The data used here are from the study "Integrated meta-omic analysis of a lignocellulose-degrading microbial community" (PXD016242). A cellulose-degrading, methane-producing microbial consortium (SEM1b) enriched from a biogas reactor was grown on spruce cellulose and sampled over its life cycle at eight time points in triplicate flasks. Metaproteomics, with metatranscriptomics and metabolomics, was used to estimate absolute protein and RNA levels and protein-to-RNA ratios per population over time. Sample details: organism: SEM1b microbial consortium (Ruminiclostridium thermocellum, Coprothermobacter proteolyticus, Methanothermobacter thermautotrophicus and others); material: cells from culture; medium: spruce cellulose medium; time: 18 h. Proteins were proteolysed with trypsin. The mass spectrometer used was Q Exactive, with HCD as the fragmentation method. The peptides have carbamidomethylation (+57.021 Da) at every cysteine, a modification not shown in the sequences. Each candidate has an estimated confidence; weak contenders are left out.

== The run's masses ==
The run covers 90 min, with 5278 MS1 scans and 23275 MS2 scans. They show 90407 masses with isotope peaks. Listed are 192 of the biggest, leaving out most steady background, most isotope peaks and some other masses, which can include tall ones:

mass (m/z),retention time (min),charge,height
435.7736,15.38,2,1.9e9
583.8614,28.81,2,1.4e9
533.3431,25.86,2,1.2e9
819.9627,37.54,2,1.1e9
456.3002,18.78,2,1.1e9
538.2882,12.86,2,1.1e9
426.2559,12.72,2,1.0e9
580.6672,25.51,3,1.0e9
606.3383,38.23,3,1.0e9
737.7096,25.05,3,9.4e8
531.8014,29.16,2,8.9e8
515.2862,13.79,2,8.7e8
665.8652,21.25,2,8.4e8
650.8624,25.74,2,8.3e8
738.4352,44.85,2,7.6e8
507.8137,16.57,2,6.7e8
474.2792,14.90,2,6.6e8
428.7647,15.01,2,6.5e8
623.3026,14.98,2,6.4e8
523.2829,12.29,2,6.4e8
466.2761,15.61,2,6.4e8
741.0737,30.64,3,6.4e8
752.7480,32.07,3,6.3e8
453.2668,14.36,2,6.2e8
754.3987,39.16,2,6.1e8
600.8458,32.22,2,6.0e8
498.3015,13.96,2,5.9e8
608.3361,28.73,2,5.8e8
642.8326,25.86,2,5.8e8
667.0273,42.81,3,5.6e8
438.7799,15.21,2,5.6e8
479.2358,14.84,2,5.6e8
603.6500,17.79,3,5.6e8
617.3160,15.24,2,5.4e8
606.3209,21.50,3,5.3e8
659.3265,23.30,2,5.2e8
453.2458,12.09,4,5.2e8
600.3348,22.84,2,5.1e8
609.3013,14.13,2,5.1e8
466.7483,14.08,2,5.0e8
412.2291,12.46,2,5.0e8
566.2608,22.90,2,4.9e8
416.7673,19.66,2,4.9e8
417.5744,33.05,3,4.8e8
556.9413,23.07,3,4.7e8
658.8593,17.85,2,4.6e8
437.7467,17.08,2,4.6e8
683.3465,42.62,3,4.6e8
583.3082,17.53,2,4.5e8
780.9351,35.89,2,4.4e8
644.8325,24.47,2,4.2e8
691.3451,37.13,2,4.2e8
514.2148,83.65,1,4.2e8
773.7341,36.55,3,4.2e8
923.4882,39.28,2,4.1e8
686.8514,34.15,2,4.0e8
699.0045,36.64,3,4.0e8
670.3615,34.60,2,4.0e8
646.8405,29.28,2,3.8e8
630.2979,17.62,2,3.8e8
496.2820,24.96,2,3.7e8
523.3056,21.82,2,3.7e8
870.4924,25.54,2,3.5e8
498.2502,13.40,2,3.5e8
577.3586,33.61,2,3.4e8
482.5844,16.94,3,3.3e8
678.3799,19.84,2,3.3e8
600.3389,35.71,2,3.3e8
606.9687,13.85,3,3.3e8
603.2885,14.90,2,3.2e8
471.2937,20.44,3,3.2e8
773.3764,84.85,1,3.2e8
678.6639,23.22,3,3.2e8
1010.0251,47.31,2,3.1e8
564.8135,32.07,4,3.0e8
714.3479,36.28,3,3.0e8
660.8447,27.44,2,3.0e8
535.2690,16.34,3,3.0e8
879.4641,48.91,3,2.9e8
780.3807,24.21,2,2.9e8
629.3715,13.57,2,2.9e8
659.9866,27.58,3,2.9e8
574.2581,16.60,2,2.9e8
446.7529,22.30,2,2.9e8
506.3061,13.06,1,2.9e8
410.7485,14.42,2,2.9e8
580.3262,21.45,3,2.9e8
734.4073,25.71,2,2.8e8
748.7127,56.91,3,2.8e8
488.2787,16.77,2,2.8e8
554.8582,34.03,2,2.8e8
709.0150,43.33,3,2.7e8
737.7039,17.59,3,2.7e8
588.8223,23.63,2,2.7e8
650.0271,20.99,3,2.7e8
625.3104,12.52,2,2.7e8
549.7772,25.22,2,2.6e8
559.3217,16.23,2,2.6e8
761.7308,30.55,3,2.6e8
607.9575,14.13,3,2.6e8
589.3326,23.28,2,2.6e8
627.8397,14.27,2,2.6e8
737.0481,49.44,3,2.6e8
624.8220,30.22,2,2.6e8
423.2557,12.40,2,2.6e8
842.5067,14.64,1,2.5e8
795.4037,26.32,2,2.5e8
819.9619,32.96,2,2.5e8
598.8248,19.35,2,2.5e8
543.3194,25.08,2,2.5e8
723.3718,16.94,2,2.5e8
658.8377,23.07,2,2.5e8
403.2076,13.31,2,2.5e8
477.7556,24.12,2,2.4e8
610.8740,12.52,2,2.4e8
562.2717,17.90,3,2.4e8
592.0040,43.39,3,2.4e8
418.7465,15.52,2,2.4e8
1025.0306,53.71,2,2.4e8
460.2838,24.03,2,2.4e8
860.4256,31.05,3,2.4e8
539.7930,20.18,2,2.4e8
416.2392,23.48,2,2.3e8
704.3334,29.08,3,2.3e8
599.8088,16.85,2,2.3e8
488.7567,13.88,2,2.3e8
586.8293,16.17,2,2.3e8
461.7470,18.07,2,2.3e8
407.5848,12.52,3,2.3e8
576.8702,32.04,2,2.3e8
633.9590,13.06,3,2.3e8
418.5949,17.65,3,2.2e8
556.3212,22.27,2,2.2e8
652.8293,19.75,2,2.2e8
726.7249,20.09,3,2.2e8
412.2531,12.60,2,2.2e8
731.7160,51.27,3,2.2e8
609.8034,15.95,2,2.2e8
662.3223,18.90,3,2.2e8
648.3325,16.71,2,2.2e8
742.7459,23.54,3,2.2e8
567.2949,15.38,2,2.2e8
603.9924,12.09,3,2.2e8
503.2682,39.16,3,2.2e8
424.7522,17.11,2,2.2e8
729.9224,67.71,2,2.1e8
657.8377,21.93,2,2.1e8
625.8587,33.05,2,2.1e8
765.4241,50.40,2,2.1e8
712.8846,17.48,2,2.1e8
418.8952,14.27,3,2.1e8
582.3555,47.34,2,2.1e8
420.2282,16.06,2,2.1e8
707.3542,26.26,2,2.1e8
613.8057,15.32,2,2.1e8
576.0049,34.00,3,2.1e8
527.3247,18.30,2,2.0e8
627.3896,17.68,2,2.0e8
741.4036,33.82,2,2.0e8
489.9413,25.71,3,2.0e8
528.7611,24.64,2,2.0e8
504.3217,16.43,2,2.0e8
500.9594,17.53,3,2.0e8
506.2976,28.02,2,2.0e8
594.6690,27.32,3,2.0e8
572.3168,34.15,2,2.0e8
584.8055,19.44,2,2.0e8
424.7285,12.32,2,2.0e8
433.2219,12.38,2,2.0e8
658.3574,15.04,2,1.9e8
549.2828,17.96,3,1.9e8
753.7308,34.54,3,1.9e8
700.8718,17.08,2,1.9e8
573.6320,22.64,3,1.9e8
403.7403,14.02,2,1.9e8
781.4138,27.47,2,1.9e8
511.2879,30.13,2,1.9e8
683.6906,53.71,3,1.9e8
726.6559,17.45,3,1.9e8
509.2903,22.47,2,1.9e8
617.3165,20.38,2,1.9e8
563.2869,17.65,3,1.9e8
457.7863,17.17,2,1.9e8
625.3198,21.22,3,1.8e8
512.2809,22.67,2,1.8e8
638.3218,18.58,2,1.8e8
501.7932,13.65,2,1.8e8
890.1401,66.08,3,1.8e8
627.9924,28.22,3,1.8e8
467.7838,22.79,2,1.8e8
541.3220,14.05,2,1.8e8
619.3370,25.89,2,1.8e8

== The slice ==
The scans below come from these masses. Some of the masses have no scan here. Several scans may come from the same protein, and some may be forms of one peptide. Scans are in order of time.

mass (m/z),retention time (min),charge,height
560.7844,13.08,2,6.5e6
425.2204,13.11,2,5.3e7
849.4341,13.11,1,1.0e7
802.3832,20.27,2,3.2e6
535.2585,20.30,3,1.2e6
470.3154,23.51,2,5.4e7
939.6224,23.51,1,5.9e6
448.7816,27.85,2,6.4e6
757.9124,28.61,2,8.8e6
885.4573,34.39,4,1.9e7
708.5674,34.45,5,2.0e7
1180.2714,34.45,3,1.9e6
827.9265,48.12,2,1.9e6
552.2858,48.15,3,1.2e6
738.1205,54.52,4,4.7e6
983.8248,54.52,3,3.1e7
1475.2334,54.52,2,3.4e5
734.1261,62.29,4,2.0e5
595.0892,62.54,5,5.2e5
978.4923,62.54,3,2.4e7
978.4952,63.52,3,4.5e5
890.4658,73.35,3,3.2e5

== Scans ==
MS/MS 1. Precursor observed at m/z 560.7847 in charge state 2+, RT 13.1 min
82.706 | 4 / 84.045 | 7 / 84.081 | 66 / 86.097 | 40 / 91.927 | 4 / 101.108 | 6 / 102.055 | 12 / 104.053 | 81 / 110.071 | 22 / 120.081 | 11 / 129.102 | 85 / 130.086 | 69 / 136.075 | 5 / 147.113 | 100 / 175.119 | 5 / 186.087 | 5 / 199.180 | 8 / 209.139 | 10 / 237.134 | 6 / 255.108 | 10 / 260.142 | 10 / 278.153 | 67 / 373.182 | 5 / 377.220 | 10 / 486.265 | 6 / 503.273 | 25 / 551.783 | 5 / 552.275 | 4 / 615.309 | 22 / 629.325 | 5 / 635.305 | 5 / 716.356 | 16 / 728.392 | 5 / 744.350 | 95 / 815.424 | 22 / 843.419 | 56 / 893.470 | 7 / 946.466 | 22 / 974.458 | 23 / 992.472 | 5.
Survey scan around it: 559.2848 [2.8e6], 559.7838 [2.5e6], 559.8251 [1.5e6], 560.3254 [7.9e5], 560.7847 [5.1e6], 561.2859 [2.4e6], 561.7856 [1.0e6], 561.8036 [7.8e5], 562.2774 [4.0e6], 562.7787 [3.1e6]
Fragment assignments: {"y1": 147.113, "y2": 278.153, "y3": 377.220, "y5": 635.305, "y8++": 503.273, "b3": 373.182, "b4": 486.265, "b5": 615.309, "b6": 744.350, "b7": 843.419, "b8": 974.458, "y1-H2O": 129.102, "y1-NH3": 130.086, "y2-H2O": 260.142, "b2-NH3": 255.108, "a6": 716.356, "a7": 815.424, "a8": 946.466, "precursor-H2O++": 551.783, "precursor-NH3++": 552.275, "immonium E-H2O": 84.045, "immonium K-NH3": 84.081, "immonium L/I": 86.097, "immonium K": 101.108, "immonium E": 102.055, "immonium M": 104.053}
Best candidate: DRTIEEVMK, 99%

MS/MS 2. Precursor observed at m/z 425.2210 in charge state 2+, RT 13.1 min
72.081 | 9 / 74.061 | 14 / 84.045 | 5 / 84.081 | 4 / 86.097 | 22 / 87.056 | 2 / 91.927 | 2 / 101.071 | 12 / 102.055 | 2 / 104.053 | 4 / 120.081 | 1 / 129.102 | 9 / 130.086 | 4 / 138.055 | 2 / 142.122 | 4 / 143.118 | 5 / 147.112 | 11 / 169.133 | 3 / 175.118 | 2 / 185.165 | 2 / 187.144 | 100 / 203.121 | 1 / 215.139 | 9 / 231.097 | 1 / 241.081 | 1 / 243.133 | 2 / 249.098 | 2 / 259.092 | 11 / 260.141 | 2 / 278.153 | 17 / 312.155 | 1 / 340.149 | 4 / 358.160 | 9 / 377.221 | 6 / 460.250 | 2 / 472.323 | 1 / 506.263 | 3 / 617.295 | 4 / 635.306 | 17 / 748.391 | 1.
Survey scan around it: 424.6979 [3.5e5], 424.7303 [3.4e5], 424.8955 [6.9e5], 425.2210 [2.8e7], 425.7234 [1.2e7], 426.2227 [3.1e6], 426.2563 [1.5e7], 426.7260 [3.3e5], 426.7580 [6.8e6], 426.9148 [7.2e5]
Compared with scan 1, this peptide measures about 271.13 Da lighter. The peaks in common include scan 1's y1, y2, y3 and y5. Moved by the same mass: that scan's b4 to 215.139 (b2 here).
Fragment assignments: {"y1": 147.112, "y2": 278.153, "y3": 377.221, "y4": 506.263, "y5": 635.306, "y6": 748.391, "b2": 215.139, "y1-H2O": 129.102, "y1-NH3": 130.086, "y2-H2O": 260.141, "y5-H2O": 617.295, "a1": 74.061, "a2": 187.144, "internal-EE-CO": 231.097, "internal-EE-H2O": 241.081, "internal-IE": 243.133, "internal-EE": 259.092, "internal-EEV-H2O": 340.149, "internal-EEV": 358.160, "immonium V": 72.081, "immonium E-H2O": 84.045, "immonium K-NH3": 84.081, "immonium L/I": 86.097, "immonium E": 102.055, "immonium M": 104.053}
Best candidate: TIEEVMK, 99%

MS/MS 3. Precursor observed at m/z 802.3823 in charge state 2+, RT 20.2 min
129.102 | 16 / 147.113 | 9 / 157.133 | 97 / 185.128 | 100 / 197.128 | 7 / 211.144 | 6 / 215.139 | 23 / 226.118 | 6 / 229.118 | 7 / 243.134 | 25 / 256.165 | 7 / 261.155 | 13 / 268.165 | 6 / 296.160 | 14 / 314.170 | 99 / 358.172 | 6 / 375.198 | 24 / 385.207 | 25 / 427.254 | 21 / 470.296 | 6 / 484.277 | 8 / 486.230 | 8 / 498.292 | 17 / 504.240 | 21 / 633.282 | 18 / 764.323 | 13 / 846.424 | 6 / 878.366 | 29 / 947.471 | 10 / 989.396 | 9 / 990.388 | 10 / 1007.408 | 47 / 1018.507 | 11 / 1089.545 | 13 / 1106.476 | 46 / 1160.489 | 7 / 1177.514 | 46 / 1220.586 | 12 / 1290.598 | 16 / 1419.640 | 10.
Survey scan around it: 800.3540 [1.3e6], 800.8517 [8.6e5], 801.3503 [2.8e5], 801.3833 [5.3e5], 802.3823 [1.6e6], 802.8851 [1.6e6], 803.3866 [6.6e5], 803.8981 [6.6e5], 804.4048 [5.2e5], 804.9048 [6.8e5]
Fragment assignments: {"y1": 147.113, "y2": 261.155, "y3": 375.198, "y4": 504.240, "y5": 633.282, "y6": 764.323, "y7": 878.366, "y8": 1007.408, "y9": 1106.476, "y10": 1177.514, "y11": 1290.598, "y12": 1419.640, "b2": 185.128, "b3": 314.170, "b4": 427.254, "b5": 498.292, "y1-H2O": 129.102, "y3-NH3": 358.172, "y4-H2O": 486.230, "y8-H2O": 989.396, "y8-NH3": 990.388, "y10-NH3": 1160.489, "b3-H2O": 296.160, "a2": 157.133, "a5": 470.296, "internal-IE-CO": 215.139, "internal-VE": 229.118, "internal-IE": 243.134}
Best candidate: AIELAVENMEENNK, 99%

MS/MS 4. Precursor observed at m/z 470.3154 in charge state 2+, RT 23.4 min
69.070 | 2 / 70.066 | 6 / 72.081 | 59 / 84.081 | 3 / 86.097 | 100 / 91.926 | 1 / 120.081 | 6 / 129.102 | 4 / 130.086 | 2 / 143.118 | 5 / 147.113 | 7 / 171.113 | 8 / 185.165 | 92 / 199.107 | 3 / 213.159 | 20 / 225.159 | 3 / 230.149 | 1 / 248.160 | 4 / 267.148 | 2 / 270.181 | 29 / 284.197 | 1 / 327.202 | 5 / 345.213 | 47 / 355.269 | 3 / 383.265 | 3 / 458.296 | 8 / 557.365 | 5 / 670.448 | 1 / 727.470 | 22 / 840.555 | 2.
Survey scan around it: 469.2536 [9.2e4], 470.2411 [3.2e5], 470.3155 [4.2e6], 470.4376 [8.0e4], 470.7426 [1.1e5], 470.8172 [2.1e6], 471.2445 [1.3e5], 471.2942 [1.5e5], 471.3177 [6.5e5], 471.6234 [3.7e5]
Fragment assignments: {"y1": 147.113, "y2": 248.160, "y3": 345.213, "y4": 458.296, "y5": 557.365, "y6": 670.448, "y7": 727.470, "y8": 840.555, "b2": 213.159, "b3": 270.181, "b4": 383.265, "y1-H2O": 129.102, "y1-NH3": 130.086, "y2-H2O": 230.149, "y3-H2O": 327.202, "a2": 185.165, "a4": 355.269, "internal-IG-CO": 143.118, "internal-IG": 171.113, "internal-PT": 199.107, "internal-IGI": 284.197, "immonium P": 70.066, "immonium V": 72.081, "immonium K-NH3": 84.081, "immonium L/I": 86.097}
Best candidate: VIGIVLPTK, 99%

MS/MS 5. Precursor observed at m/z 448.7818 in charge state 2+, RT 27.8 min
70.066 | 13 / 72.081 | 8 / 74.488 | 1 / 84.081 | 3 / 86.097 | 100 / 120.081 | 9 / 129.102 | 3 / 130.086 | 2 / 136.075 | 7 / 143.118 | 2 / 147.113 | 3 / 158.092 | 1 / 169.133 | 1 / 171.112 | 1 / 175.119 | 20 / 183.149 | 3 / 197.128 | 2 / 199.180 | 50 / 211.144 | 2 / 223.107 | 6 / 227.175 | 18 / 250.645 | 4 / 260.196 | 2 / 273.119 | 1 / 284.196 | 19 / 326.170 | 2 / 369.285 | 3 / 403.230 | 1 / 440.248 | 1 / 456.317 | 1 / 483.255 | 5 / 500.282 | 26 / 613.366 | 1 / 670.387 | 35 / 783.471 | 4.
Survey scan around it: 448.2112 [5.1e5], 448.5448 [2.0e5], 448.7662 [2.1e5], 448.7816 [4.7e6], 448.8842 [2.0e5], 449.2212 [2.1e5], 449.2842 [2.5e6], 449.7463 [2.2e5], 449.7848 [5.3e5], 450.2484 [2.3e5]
Fragment assignments: {"y1": 175.119, "y3": 403.230, "y4": 500.282, "y4++": 250.645, "y5": 613.366, "y6": 670.387, "y7": 783.471, "b2": 227.175, "b3": 284.196, "y1-NH3": 158.092, "y2-NH3": 273.119, "y4-NH3": 483.255, "a2": 199.180, "internal-IG-CO": 143.118, "internal-IG": 171.112, "internal-LP-CO": 183.149, "internal-LP": 211.144, "internal-PLD": 326.170, "immonium P": 70.066, "immonium L/I": 86.097}
Best candidate: LIGLPLDR, 99%

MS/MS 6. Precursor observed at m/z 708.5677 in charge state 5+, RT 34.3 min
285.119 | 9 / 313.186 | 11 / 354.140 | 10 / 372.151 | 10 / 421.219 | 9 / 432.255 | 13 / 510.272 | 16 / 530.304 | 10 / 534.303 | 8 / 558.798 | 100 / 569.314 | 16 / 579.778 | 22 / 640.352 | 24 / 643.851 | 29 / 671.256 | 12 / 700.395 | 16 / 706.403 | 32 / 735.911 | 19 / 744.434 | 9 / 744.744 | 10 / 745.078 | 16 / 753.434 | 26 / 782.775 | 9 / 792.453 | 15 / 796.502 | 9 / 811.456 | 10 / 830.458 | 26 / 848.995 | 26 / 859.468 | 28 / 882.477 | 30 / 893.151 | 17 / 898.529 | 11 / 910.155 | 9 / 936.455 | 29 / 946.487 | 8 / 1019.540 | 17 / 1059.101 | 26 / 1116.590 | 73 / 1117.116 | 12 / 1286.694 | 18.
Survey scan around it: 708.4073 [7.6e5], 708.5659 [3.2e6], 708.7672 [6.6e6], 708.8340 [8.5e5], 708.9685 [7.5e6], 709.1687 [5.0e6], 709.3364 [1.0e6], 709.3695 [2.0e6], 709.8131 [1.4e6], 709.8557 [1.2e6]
Fragment assignments: {"y4": 432.255, "y5": 569.314, "y6": 640.352, "y7": 753.434, "y8": 882.477, "y9": 1019.540, "y9++": 510.272, "y10": 1116.590, "y10++": 558.798, "y12": 1286.694, "y12++": 643.851, "y13++": 700.395, "y14++": 735.911, "y15++": 792.453, "y16++": 848.995, "y17++": 898.529, "y20++": 1059.101, "y20+++": 706.403, "y21+++": 744.744, "y23+++": 811.456, "y24+++": 830.458, "y25+++": 859.468, "y26+++": 893.151, "y27+++": 946.487, "b4": 313.186, "internal-PSHV": 421.219, "internal-PSHVL": 534.303, "y21+++ isotope": 745.078}
Best candidate: GIAASSGSACTSGSLDPSHVLLAIGLPHEIAHGSLR, 99%

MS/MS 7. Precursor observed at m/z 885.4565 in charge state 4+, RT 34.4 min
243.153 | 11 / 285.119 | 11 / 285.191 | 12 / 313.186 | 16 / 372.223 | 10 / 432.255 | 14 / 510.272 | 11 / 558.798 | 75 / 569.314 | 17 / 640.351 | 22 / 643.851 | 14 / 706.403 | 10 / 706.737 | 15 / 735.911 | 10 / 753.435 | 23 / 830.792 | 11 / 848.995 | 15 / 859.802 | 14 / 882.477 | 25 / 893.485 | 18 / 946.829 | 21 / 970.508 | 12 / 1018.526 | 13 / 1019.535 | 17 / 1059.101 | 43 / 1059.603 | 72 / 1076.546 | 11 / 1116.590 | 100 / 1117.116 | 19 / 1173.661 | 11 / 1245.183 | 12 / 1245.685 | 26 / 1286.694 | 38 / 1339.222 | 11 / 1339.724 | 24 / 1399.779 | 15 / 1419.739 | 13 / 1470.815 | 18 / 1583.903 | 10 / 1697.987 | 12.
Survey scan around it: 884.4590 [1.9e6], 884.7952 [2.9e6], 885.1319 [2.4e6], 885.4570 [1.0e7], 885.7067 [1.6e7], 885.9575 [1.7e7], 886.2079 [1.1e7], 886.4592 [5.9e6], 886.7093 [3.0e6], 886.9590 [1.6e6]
The same neutral mass as scan 6, at another charge and at about the same time. Shared peaks include that scan's y10, y10++, y12, y12++, y14++, y16++, y20++ and y20+++.
Fragment assignments: {"y4": 432.255, "y5": 569.314, "y6": 640.351, "y7": 753.435, "y8": 882.477, "y9": 1019.535, "y9++": 510.272, "y10": 1116.590, "y10++": 558.798, "y12": 1286.694, "y12++": 643.851, "y13": 1399.779, "y14": 1470.815, "y14++": 735.911, "y15": 1583.903, "y16++": 848.995, "y20++": 1059.101, "y20+++": 706.403, "y24++": 1245.183, "y26++": 1339.222, "b4": 313.186, "a4": 285.191, "y20+++ isotope": 706.737, "y20++ isotope": 1059.603, "y24++ isotope": 1245.685, "y26++ isotope": 1339.724}
Best candidate: GIAASSGSACTSGSLDPSHVLLAIGLPHEIAHGSLR, 90%

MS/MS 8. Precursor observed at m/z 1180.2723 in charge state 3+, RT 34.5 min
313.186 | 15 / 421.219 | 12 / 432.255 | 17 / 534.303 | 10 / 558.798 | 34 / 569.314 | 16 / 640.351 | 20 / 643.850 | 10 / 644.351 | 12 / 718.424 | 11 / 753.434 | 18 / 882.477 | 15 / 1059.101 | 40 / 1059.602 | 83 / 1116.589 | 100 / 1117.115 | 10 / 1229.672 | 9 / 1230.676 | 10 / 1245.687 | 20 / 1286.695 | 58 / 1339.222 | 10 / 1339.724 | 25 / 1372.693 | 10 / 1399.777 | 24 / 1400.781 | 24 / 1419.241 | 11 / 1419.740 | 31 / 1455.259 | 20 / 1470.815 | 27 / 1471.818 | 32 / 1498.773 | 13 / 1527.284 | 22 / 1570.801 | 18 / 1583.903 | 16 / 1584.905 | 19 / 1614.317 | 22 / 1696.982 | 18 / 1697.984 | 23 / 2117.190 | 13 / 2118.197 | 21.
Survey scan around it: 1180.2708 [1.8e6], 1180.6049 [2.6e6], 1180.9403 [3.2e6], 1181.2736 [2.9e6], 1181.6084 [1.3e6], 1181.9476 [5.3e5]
Same neutral mass as scan 7, at another charge and at about the same time. The peaks in common include scan 7's y10++, y12, y12++, y13, y14, y15, y20++ and y26++.
Fragment assignments: {"y4": 432.255, "y5": 569.314, "y6": 640.351, "y7": 753.434, "y8": 882.477, "y10": 1116.589, "y10++": 558.798, "y11": 1229.672, "y12": 1286.695, "y12++": 643.850, "y13": 1399.777, "y14": 1470.815, "y15": 1583.903, "y16": 1696.982, "y20": 2117.190, "y20++": 1059.101, "y26++": 1339.222, "y27++": 1419.241, "b4": 313.186, "internal-PSHV": 421.219, "internal-PSHVL": 534.303, "y12++ isotope": 644.351, "y20++ isotope": 1059.602, "y11 isotope": 1230.676, "y26++ isotope": 1339.724, "y13 isotope": 1400.781, "y27++ isotope": 1419.740, "y14 isotope": 1471.818, "y15 isotope": 1584.905, "y16 isotope": 1697.984, "y20 isotope": 2118.197}
Best candidate: GIAASSGSACTSGSLDPSHVLLAIGLPHEIAHGSLR, 90%

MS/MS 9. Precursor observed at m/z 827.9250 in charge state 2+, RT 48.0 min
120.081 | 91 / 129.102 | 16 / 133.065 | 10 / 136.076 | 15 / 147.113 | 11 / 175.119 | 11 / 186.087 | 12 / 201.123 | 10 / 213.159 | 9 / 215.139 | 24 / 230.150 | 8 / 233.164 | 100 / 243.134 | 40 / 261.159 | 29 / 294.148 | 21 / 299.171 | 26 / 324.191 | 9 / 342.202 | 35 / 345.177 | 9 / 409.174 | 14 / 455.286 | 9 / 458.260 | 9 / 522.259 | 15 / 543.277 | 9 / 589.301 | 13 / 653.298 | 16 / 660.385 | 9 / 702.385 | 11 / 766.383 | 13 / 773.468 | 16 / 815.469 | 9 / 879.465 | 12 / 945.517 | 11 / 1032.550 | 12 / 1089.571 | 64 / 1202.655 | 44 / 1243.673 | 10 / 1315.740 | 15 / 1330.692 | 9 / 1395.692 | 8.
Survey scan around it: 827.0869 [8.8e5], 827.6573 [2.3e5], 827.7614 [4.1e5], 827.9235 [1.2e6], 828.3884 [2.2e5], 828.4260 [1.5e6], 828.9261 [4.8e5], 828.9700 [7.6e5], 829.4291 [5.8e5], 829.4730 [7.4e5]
Fragment assignments: {"y1": 147.113, "y2": 294.148, "y3": 409.174, "y4": 522.259, "y5": 653.298, "y6": 766.383, "y7": 879.465, "b2": 261.159, "y1-H2O": 129.102, "y2-CH4SO": 230.150, "y3-CH4SO": 345.177, "y4-CH4SO": 458.260, "y5-CH4SO": 589.301, "y6-CH4SO": 702.385, "y7-CH4SO": 815.469, "y12-CH4SO": 1330.692, "a2": 233.164, "immonium F": 120.081}
Best candidate: FIEGESLLLMLDM(ox)K, 99%

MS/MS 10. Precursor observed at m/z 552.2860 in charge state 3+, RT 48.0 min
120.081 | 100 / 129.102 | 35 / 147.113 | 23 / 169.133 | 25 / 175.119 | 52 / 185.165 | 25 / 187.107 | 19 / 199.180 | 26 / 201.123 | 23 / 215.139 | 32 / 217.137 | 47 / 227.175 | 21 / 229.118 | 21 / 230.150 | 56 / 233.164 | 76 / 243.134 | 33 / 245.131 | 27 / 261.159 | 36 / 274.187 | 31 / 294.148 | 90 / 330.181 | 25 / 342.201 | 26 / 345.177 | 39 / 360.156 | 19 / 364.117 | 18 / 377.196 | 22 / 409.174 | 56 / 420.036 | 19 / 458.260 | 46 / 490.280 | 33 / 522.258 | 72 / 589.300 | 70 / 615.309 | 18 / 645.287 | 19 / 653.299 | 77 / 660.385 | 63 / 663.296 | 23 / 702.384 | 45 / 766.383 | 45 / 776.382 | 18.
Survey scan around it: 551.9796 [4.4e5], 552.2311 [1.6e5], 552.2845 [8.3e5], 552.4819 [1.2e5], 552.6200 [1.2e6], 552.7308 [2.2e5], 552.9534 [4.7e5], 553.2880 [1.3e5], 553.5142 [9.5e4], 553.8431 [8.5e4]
The same neutral mass as scan 9, at another charge and at about the same time. Shared peaks include scan 9's b2, y1, y2, y3, y4, y5 and y6.
Fragment assignments: {"y1": 147.113, "y2": 294.148, "y3": 409.174, "y4": 522.258, "y5": 653.299, "y6": 766.383, "b2": 261.159, "b6": 663.296, "b7": 776.382, "y1-H2O": 129.102, "y2-CH4SO": 230.150, "y3-CH4SO": 345.177, "y4-CH4SO": 458.260, "y5-CH4SO": 589.300, "y6-CH4SO": 702.384, "b6-H2O": 645.287, "a2": 233.164, "internal-LL-CO": 199.180, "internal-SL": 201.123, "internal-IE-CO": 215.139, "internal-LM-CO": 217.137, "internal-LL": 227.175, "internal-LD": 229.118, "internal-IE": 243.134, "internal-LM": 245.131, "internal-MLD": 360.156, "immonium F": 120.081}
Best candidate: FIEGESLLLMLDM(ox)K, 99%

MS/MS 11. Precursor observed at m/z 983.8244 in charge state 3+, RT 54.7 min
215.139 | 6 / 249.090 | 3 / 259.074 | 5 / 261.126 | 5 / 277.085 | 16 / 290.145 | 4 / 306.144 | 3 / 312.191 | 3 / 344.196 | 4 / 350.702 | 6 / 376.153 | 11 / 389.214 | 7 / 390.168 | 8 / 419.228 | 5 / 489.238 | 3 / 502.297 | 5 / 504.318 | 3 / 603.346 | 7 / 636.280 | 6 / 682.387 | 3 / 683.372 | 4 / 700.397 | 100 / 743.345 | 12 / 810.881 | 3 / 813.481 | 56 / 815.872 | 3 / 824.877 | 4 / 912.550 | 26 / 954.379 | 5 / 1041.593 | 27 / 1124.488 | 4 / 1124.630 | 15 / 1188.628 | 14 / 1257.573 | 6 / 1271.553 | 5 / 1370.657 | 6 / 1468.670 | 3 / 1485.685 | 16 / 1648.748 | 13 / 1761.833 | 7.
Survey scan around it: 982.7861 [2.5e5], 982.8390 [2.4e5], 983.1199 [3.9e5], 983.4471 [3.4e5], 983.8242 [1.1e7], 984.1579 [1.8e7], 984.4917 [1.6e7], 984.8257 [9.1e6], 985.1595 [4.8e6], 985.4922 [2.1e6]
Fragment assignments: {"y2": 290.145, "y3": 389.214, "y4": 502.297, "y5": 603.346, "y6": 700.397, "y6++": 350.702, "y7": 813.481, "y8": 912.550, "y9": 1041.593, "y10": 1188.628, "b2": 215.139, "b4": 419.228, "b11": 1257.573, "b12": 1370.657, "b13": 1485.685, "b13++": 743.345, "b14": 1648.748, "b14++": 824.877, "b15": 1761.833, "y6-H2O": 682.387, "y6-NH3": 683.372, "y10-CH4SO": 1124.630, "b3-H2O": 344.196, "b13-NH3": 1468.670, "b14-H2O++": 815.872, "internal-M(ox)E-CO": 249.090, "internal-M(ox)E-H2O": 259.074, "internal-LM(ox)": 261.126, "internal-M(ox)E": 277.085, "internal-TFG": 306.144, "internal-LPT": 312.191, "internal-M(ox)EV": 376.153, "internal-LM(ox)E": 390.168, "internal-LM(ox)EV": 489.238}
Best candidate: LTFGIENTHEDIDYLM(ox)EVLPTIVDR, 99%

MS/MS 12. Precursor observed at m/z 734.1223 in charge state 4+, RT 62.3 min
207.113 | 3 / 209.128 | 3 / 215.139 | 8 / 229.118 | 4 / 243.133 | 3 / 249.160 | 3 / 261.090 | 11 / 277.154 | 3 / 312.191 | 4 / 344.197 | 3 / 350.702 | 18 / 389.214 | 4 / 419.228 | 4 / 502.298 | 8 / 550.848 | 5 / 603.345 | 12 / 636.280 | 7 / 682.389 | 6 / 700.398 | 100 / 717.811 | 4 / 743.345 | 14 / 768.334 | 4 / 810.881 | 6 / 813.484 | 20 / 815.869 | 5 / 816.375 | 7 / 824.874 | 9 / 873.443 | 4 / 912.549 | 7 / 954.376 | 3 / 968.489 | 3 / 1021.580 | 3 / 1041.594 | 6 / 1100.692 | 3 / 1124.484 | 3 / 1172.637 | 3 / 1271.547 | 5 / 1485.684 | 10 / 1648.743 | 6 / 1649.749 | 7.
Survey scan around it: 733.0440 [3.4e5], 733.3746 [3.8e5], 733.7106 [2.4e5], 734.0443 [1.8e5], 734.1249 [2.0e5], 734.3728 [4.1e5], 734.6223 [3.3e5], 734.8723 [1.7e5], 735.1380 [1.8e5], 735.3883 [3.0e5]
Against scan 11, this peptide measures about 15.99 Da lighter. Recurring here: that scan's y3, y4, y5, y6, y6++, y7, y8 and y9. Moved by the same mass: that scan's y10 to 1172.637.
Fragment assignments: {"y3": 389.214, "y4": 502.298, "y5": 603.345, "y6": 700.398, "y6++": 350.702, "y7": 813.484, "y8": 912.549, "y9": 1041.594, "y10": 1172.637, "b2": 215.139, "b4": 419.228, "b13": 1485.684, "b13++": 743.345, "b14": 1648.743, "b14++": 824.874, "y6-H2O": 682.389, "b3-H2O": 344.197, "b14-H2O++": 815.869, "internal-DI": 229.118, "internal-IE": 243.133, "internal-YL-CO": 249.160, "internal-ME": 261.090, "internal-YL": 277.154, "internal-LPT": 312.191, "b14-H2O++ isotope": 816.375, "b14 isotope": 1649.749}
Best candidate: LTFGIENTHEDIDYLMEVLPTIVDR, 99%

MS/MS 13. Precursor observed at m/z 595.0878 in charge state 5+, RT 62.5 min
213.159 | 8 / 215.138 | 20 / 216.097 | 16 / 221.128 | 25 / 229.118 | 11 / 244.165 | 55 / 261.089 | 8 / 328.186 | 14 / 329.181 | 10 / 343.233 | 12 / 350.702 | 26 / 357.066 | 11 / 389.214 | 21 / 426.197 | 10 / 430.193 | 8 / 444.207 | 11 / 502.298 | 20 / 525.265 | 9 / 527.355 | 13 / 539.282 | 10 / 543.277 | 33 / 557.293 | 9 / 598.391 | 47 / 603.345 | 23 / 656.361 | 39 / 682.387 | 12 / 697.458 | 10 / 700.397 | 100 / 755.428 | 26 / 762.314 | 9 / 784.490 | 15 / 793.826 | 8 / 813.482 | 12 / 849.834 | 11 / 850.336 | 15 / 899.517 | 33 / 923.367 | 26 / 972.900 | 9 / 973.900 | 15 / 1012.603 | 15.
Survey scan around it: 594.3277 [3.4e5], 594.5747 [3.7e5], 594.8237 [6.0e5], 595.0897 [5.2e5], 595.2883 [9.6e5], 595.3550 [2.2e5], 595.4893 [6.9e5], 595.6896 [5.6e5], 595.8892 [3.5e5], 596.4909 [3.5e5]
Fragment assignments: {"y3": 389.214, "y4": 502.298, "y5": 603.345, "y6": 700.397, "y6++": 350.702, "y7": 813.482, "b2": 215.138, "b13++": 762.314, "y6-H2O": 682.387, "internal-IVD": 328.186}
Best candidate: LTFGIENTHEDIDYLMEVLPTIVDR with a calcium ion in place of two protons (+37.947 Da); the site is not settled, 40% or something else, 60%

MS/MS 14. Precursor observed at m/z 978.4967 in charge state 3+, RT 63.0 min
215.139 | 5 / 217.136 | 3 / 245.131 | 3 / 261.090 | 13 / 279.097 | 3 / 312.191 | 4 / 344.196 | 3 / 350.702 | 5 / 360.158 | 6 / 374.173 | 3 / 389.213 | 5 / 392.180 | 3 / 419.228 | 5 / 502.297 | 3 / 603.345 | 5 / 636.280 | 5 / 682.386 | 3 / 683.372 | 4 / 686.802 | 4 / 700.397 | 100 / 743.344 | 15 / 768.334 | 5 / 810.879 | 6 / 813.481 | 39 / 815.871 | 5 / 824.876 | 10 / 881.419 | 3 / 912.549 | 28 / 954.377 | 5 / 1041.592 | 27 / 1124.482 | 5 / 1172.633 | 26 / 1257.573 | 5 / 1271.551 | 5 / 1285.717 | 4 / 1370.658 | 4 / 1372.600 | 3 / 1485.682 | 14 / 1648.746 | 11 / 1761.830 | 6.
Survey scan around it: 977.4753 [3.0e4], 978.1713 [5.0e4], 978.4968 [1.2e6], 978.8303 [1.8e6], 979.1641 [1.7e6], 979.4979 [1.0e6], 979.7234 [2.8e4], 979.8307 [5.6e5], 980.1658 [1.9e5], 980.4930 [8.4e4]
Same neutral mass as scan 12, in a different charge state. Shared peaks include scan 12's y4, y5, y6, y6++, y7, y8, y9 and y10.
Fragment assignments: {"y3": 389.213, "y4": 502.297, "y5": 603.345, "y6": 700.397, "y6++": 350.702, "y7": 813.481, "y8": 912.549, "y9": 1041.592, "y10": 1172.633, "y11": 1285.717, "b2": 215.139, "b4": 419.228, "b11": 1257.573, "b12": 1370.658, "b13": 1485.682, "b13++": 743.344, "b14": 1648.746, "b14++": 824.876, "b15": 1761.830, "b15++": 881.419, "y6-H2O": 682.386, "y6-NH3": 683.372, "b3-H2O": 344.196, "b14-H2O++": 815.871, "internal-LM-CO": 217.136, "internal-LM": 245.131, "internal-ME": 261.090, "internal-DY": 279.097, "internal-LPT": 312.191, "internal-MEV": 360.158, "internal-LME": 374.173, "internal-IDY": 392.180}
Best candidate: LTFGIENTHEDIDYLMEVLPTIVDR, 99%

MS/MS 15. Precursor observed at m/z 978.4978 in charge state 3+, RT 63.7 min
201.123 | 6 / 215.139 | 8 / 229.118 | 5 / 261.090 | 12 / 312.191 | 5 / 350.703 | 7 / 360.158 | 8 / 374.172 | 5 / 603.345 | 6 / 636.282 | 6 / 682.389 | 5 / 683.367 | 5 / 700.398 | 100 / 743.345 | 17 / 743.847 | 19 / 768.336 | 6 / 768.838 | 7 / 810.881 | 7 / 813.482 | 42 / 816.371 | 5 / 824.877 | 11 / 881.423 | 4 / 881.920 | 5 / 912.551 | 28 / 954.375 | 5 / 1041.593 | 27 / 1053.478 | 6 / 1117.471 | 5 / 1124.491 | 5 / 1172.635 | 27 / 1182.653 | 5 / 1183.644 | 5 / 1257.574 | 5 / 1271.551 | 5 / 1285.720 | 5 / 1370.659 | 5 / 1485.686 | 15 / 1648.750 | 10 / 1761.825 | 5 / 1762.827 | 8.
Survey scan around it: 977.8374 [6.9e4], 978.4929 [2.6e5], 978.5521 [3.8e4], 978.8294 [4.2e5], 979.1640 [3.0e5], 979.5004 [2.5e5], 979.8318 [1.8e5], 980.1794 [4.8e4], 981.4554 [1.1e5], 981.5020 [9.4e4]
Same precursor as scan 14. Recurring here: scan 14's y5, y6, y6++, y7, y8, y9, y10 and y11.
Fragment assignments: {"y5": 603.345, "y6": 700.398, "y6++": 350.703, "y7": 813.482, "y8": 912.551, "y9": 1041.593, "y10": 1172.635, "y11": 1285.720, "b2": 215.139, "b11": 1257.574, "b12": 1370.659, "b13": 1485.686, "b13++": 743.345, "b14": 1648.750, "b14++": 824.877, "b15": 1761.825, "b15++": 881.423, "y6-H2O": 682.389, "y6-NH3": 683.367, "b14-NH3++": 816.371, "internal-DI-CO": 201.123, "internal-DI": 229.118, "internal-ME": 261.090, "internal-LPT": 312.191, "internal-MEV": 360.158, "internal-LME": 374.172, "b13++ isotope": 743.847, "b15++ isotope": 881.920, "b15 isotope": 1762.827}
Best candidate: LTFGIENTHEDIDYLMEVLPTIVDR, 90%

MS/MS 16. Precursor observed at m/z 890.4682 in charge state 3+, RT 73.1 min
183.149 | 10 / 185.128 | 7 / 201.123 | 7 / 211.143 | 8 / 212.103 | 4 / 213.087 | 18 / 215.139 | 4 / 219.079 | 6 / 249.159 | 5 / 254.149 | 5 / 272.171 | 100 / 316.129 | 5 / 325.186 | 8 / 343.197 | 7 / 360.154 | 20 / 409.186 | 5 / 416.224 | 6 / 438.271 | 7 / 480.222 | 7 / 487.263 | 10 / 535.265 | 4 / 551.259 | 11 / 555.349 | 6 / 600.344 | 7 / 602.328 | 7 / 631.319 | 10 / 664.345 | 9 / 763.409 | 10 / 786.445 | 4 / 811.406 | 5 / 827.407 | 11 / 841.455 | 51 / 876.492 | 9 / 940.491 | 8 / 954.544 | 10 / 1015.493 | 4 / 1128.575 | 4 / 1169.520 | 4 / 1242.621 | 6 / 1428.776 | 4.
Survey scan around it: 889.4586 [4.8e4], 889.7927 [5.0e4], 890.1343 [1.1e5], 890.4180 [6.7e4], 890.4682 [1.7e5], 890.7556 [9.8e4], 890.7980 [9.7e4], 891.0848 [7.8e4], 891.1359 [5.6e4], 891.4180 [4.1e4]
Fragment assignments: none
Best candidate: not identified

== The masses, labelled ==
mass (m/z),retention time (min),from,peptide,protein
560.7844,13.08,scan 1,DRTIEEVMK,iscS
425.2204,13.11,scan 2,TIEEVMK,iscS
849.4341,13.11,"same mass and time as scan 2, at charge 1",TIEEVMK,iscS
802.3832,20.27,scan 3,AIELAVENMEENNK,iscS
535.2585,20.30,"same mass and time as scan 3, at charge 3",AIELAVENMEENNK,iscS
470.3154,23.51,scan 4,VIGIVLPTK,rbsB
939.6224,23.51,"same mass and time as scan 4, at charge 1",VIGIVLPTK,rbsB
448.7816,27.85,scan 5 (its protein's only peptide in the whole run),LIGLPLDR,Outer membrane efflux protein (F4LTF8) (rests on one peptide)
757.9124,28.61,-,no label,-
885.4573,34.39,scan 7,GIAASSGSACTSGSLDPSHVLLAIGLPHEIAHGSLR,iscS
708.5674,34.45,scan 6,GIAASSGSACTSGSLDPSHVLLAIGLPHEIAHGSLR,iscS
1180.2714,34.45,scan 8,GIAASSGSACTSGSLDPSHVLLAIGLPHEIAHGSLR,iscS
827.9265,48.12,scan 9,FIEGESLLLMLDM(ox)K,iscS
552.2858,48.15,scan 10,FIEGESLLLMLDM(ox)K,iscS
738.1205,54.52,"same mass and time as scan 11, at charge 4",LTFGIENTHEDIDYLM(ox)EVLPTIVDR,iscS
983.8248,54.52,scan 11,LTFGIENTHEDIDYLM(ox)EVLPTIVDR,iscS
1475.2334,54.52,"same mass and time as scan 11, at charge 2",LTFGIENTHEDIDYLM(ox)EVLPTIVDR,iscS
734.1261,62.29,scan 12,LTFGIENTHEDIDYLMEVLPTIVDR,iscS
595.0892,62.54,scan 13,"LTFGIENTHEDIDYLMEVLPTIVDR, carrying a calcium ion in place of two protons (+37.947 Da) at an undetermined site (only a guess)","iscS, if the peptide is right"
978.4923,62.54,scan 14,LTFGIENTHEDIDYLMEVLPTIVDR,iscS
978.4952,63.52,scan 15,LTFGIENTHEDIDYLMEVLPTIVDR,iscS
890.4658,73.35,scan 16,no label,-

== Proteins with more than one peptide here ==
- Scans 1, 2, 3, 6, 7, 8, 9, 10, 11, 12, 14 and 15: 6 peptides of Cysteine desulfurase IscS (iscS, A3DDC6, Acetivibrio thermocellus). These scans cover residues 252-265, 272-280 and 305-379 of its 394 residues. Scan 13 may belong here too.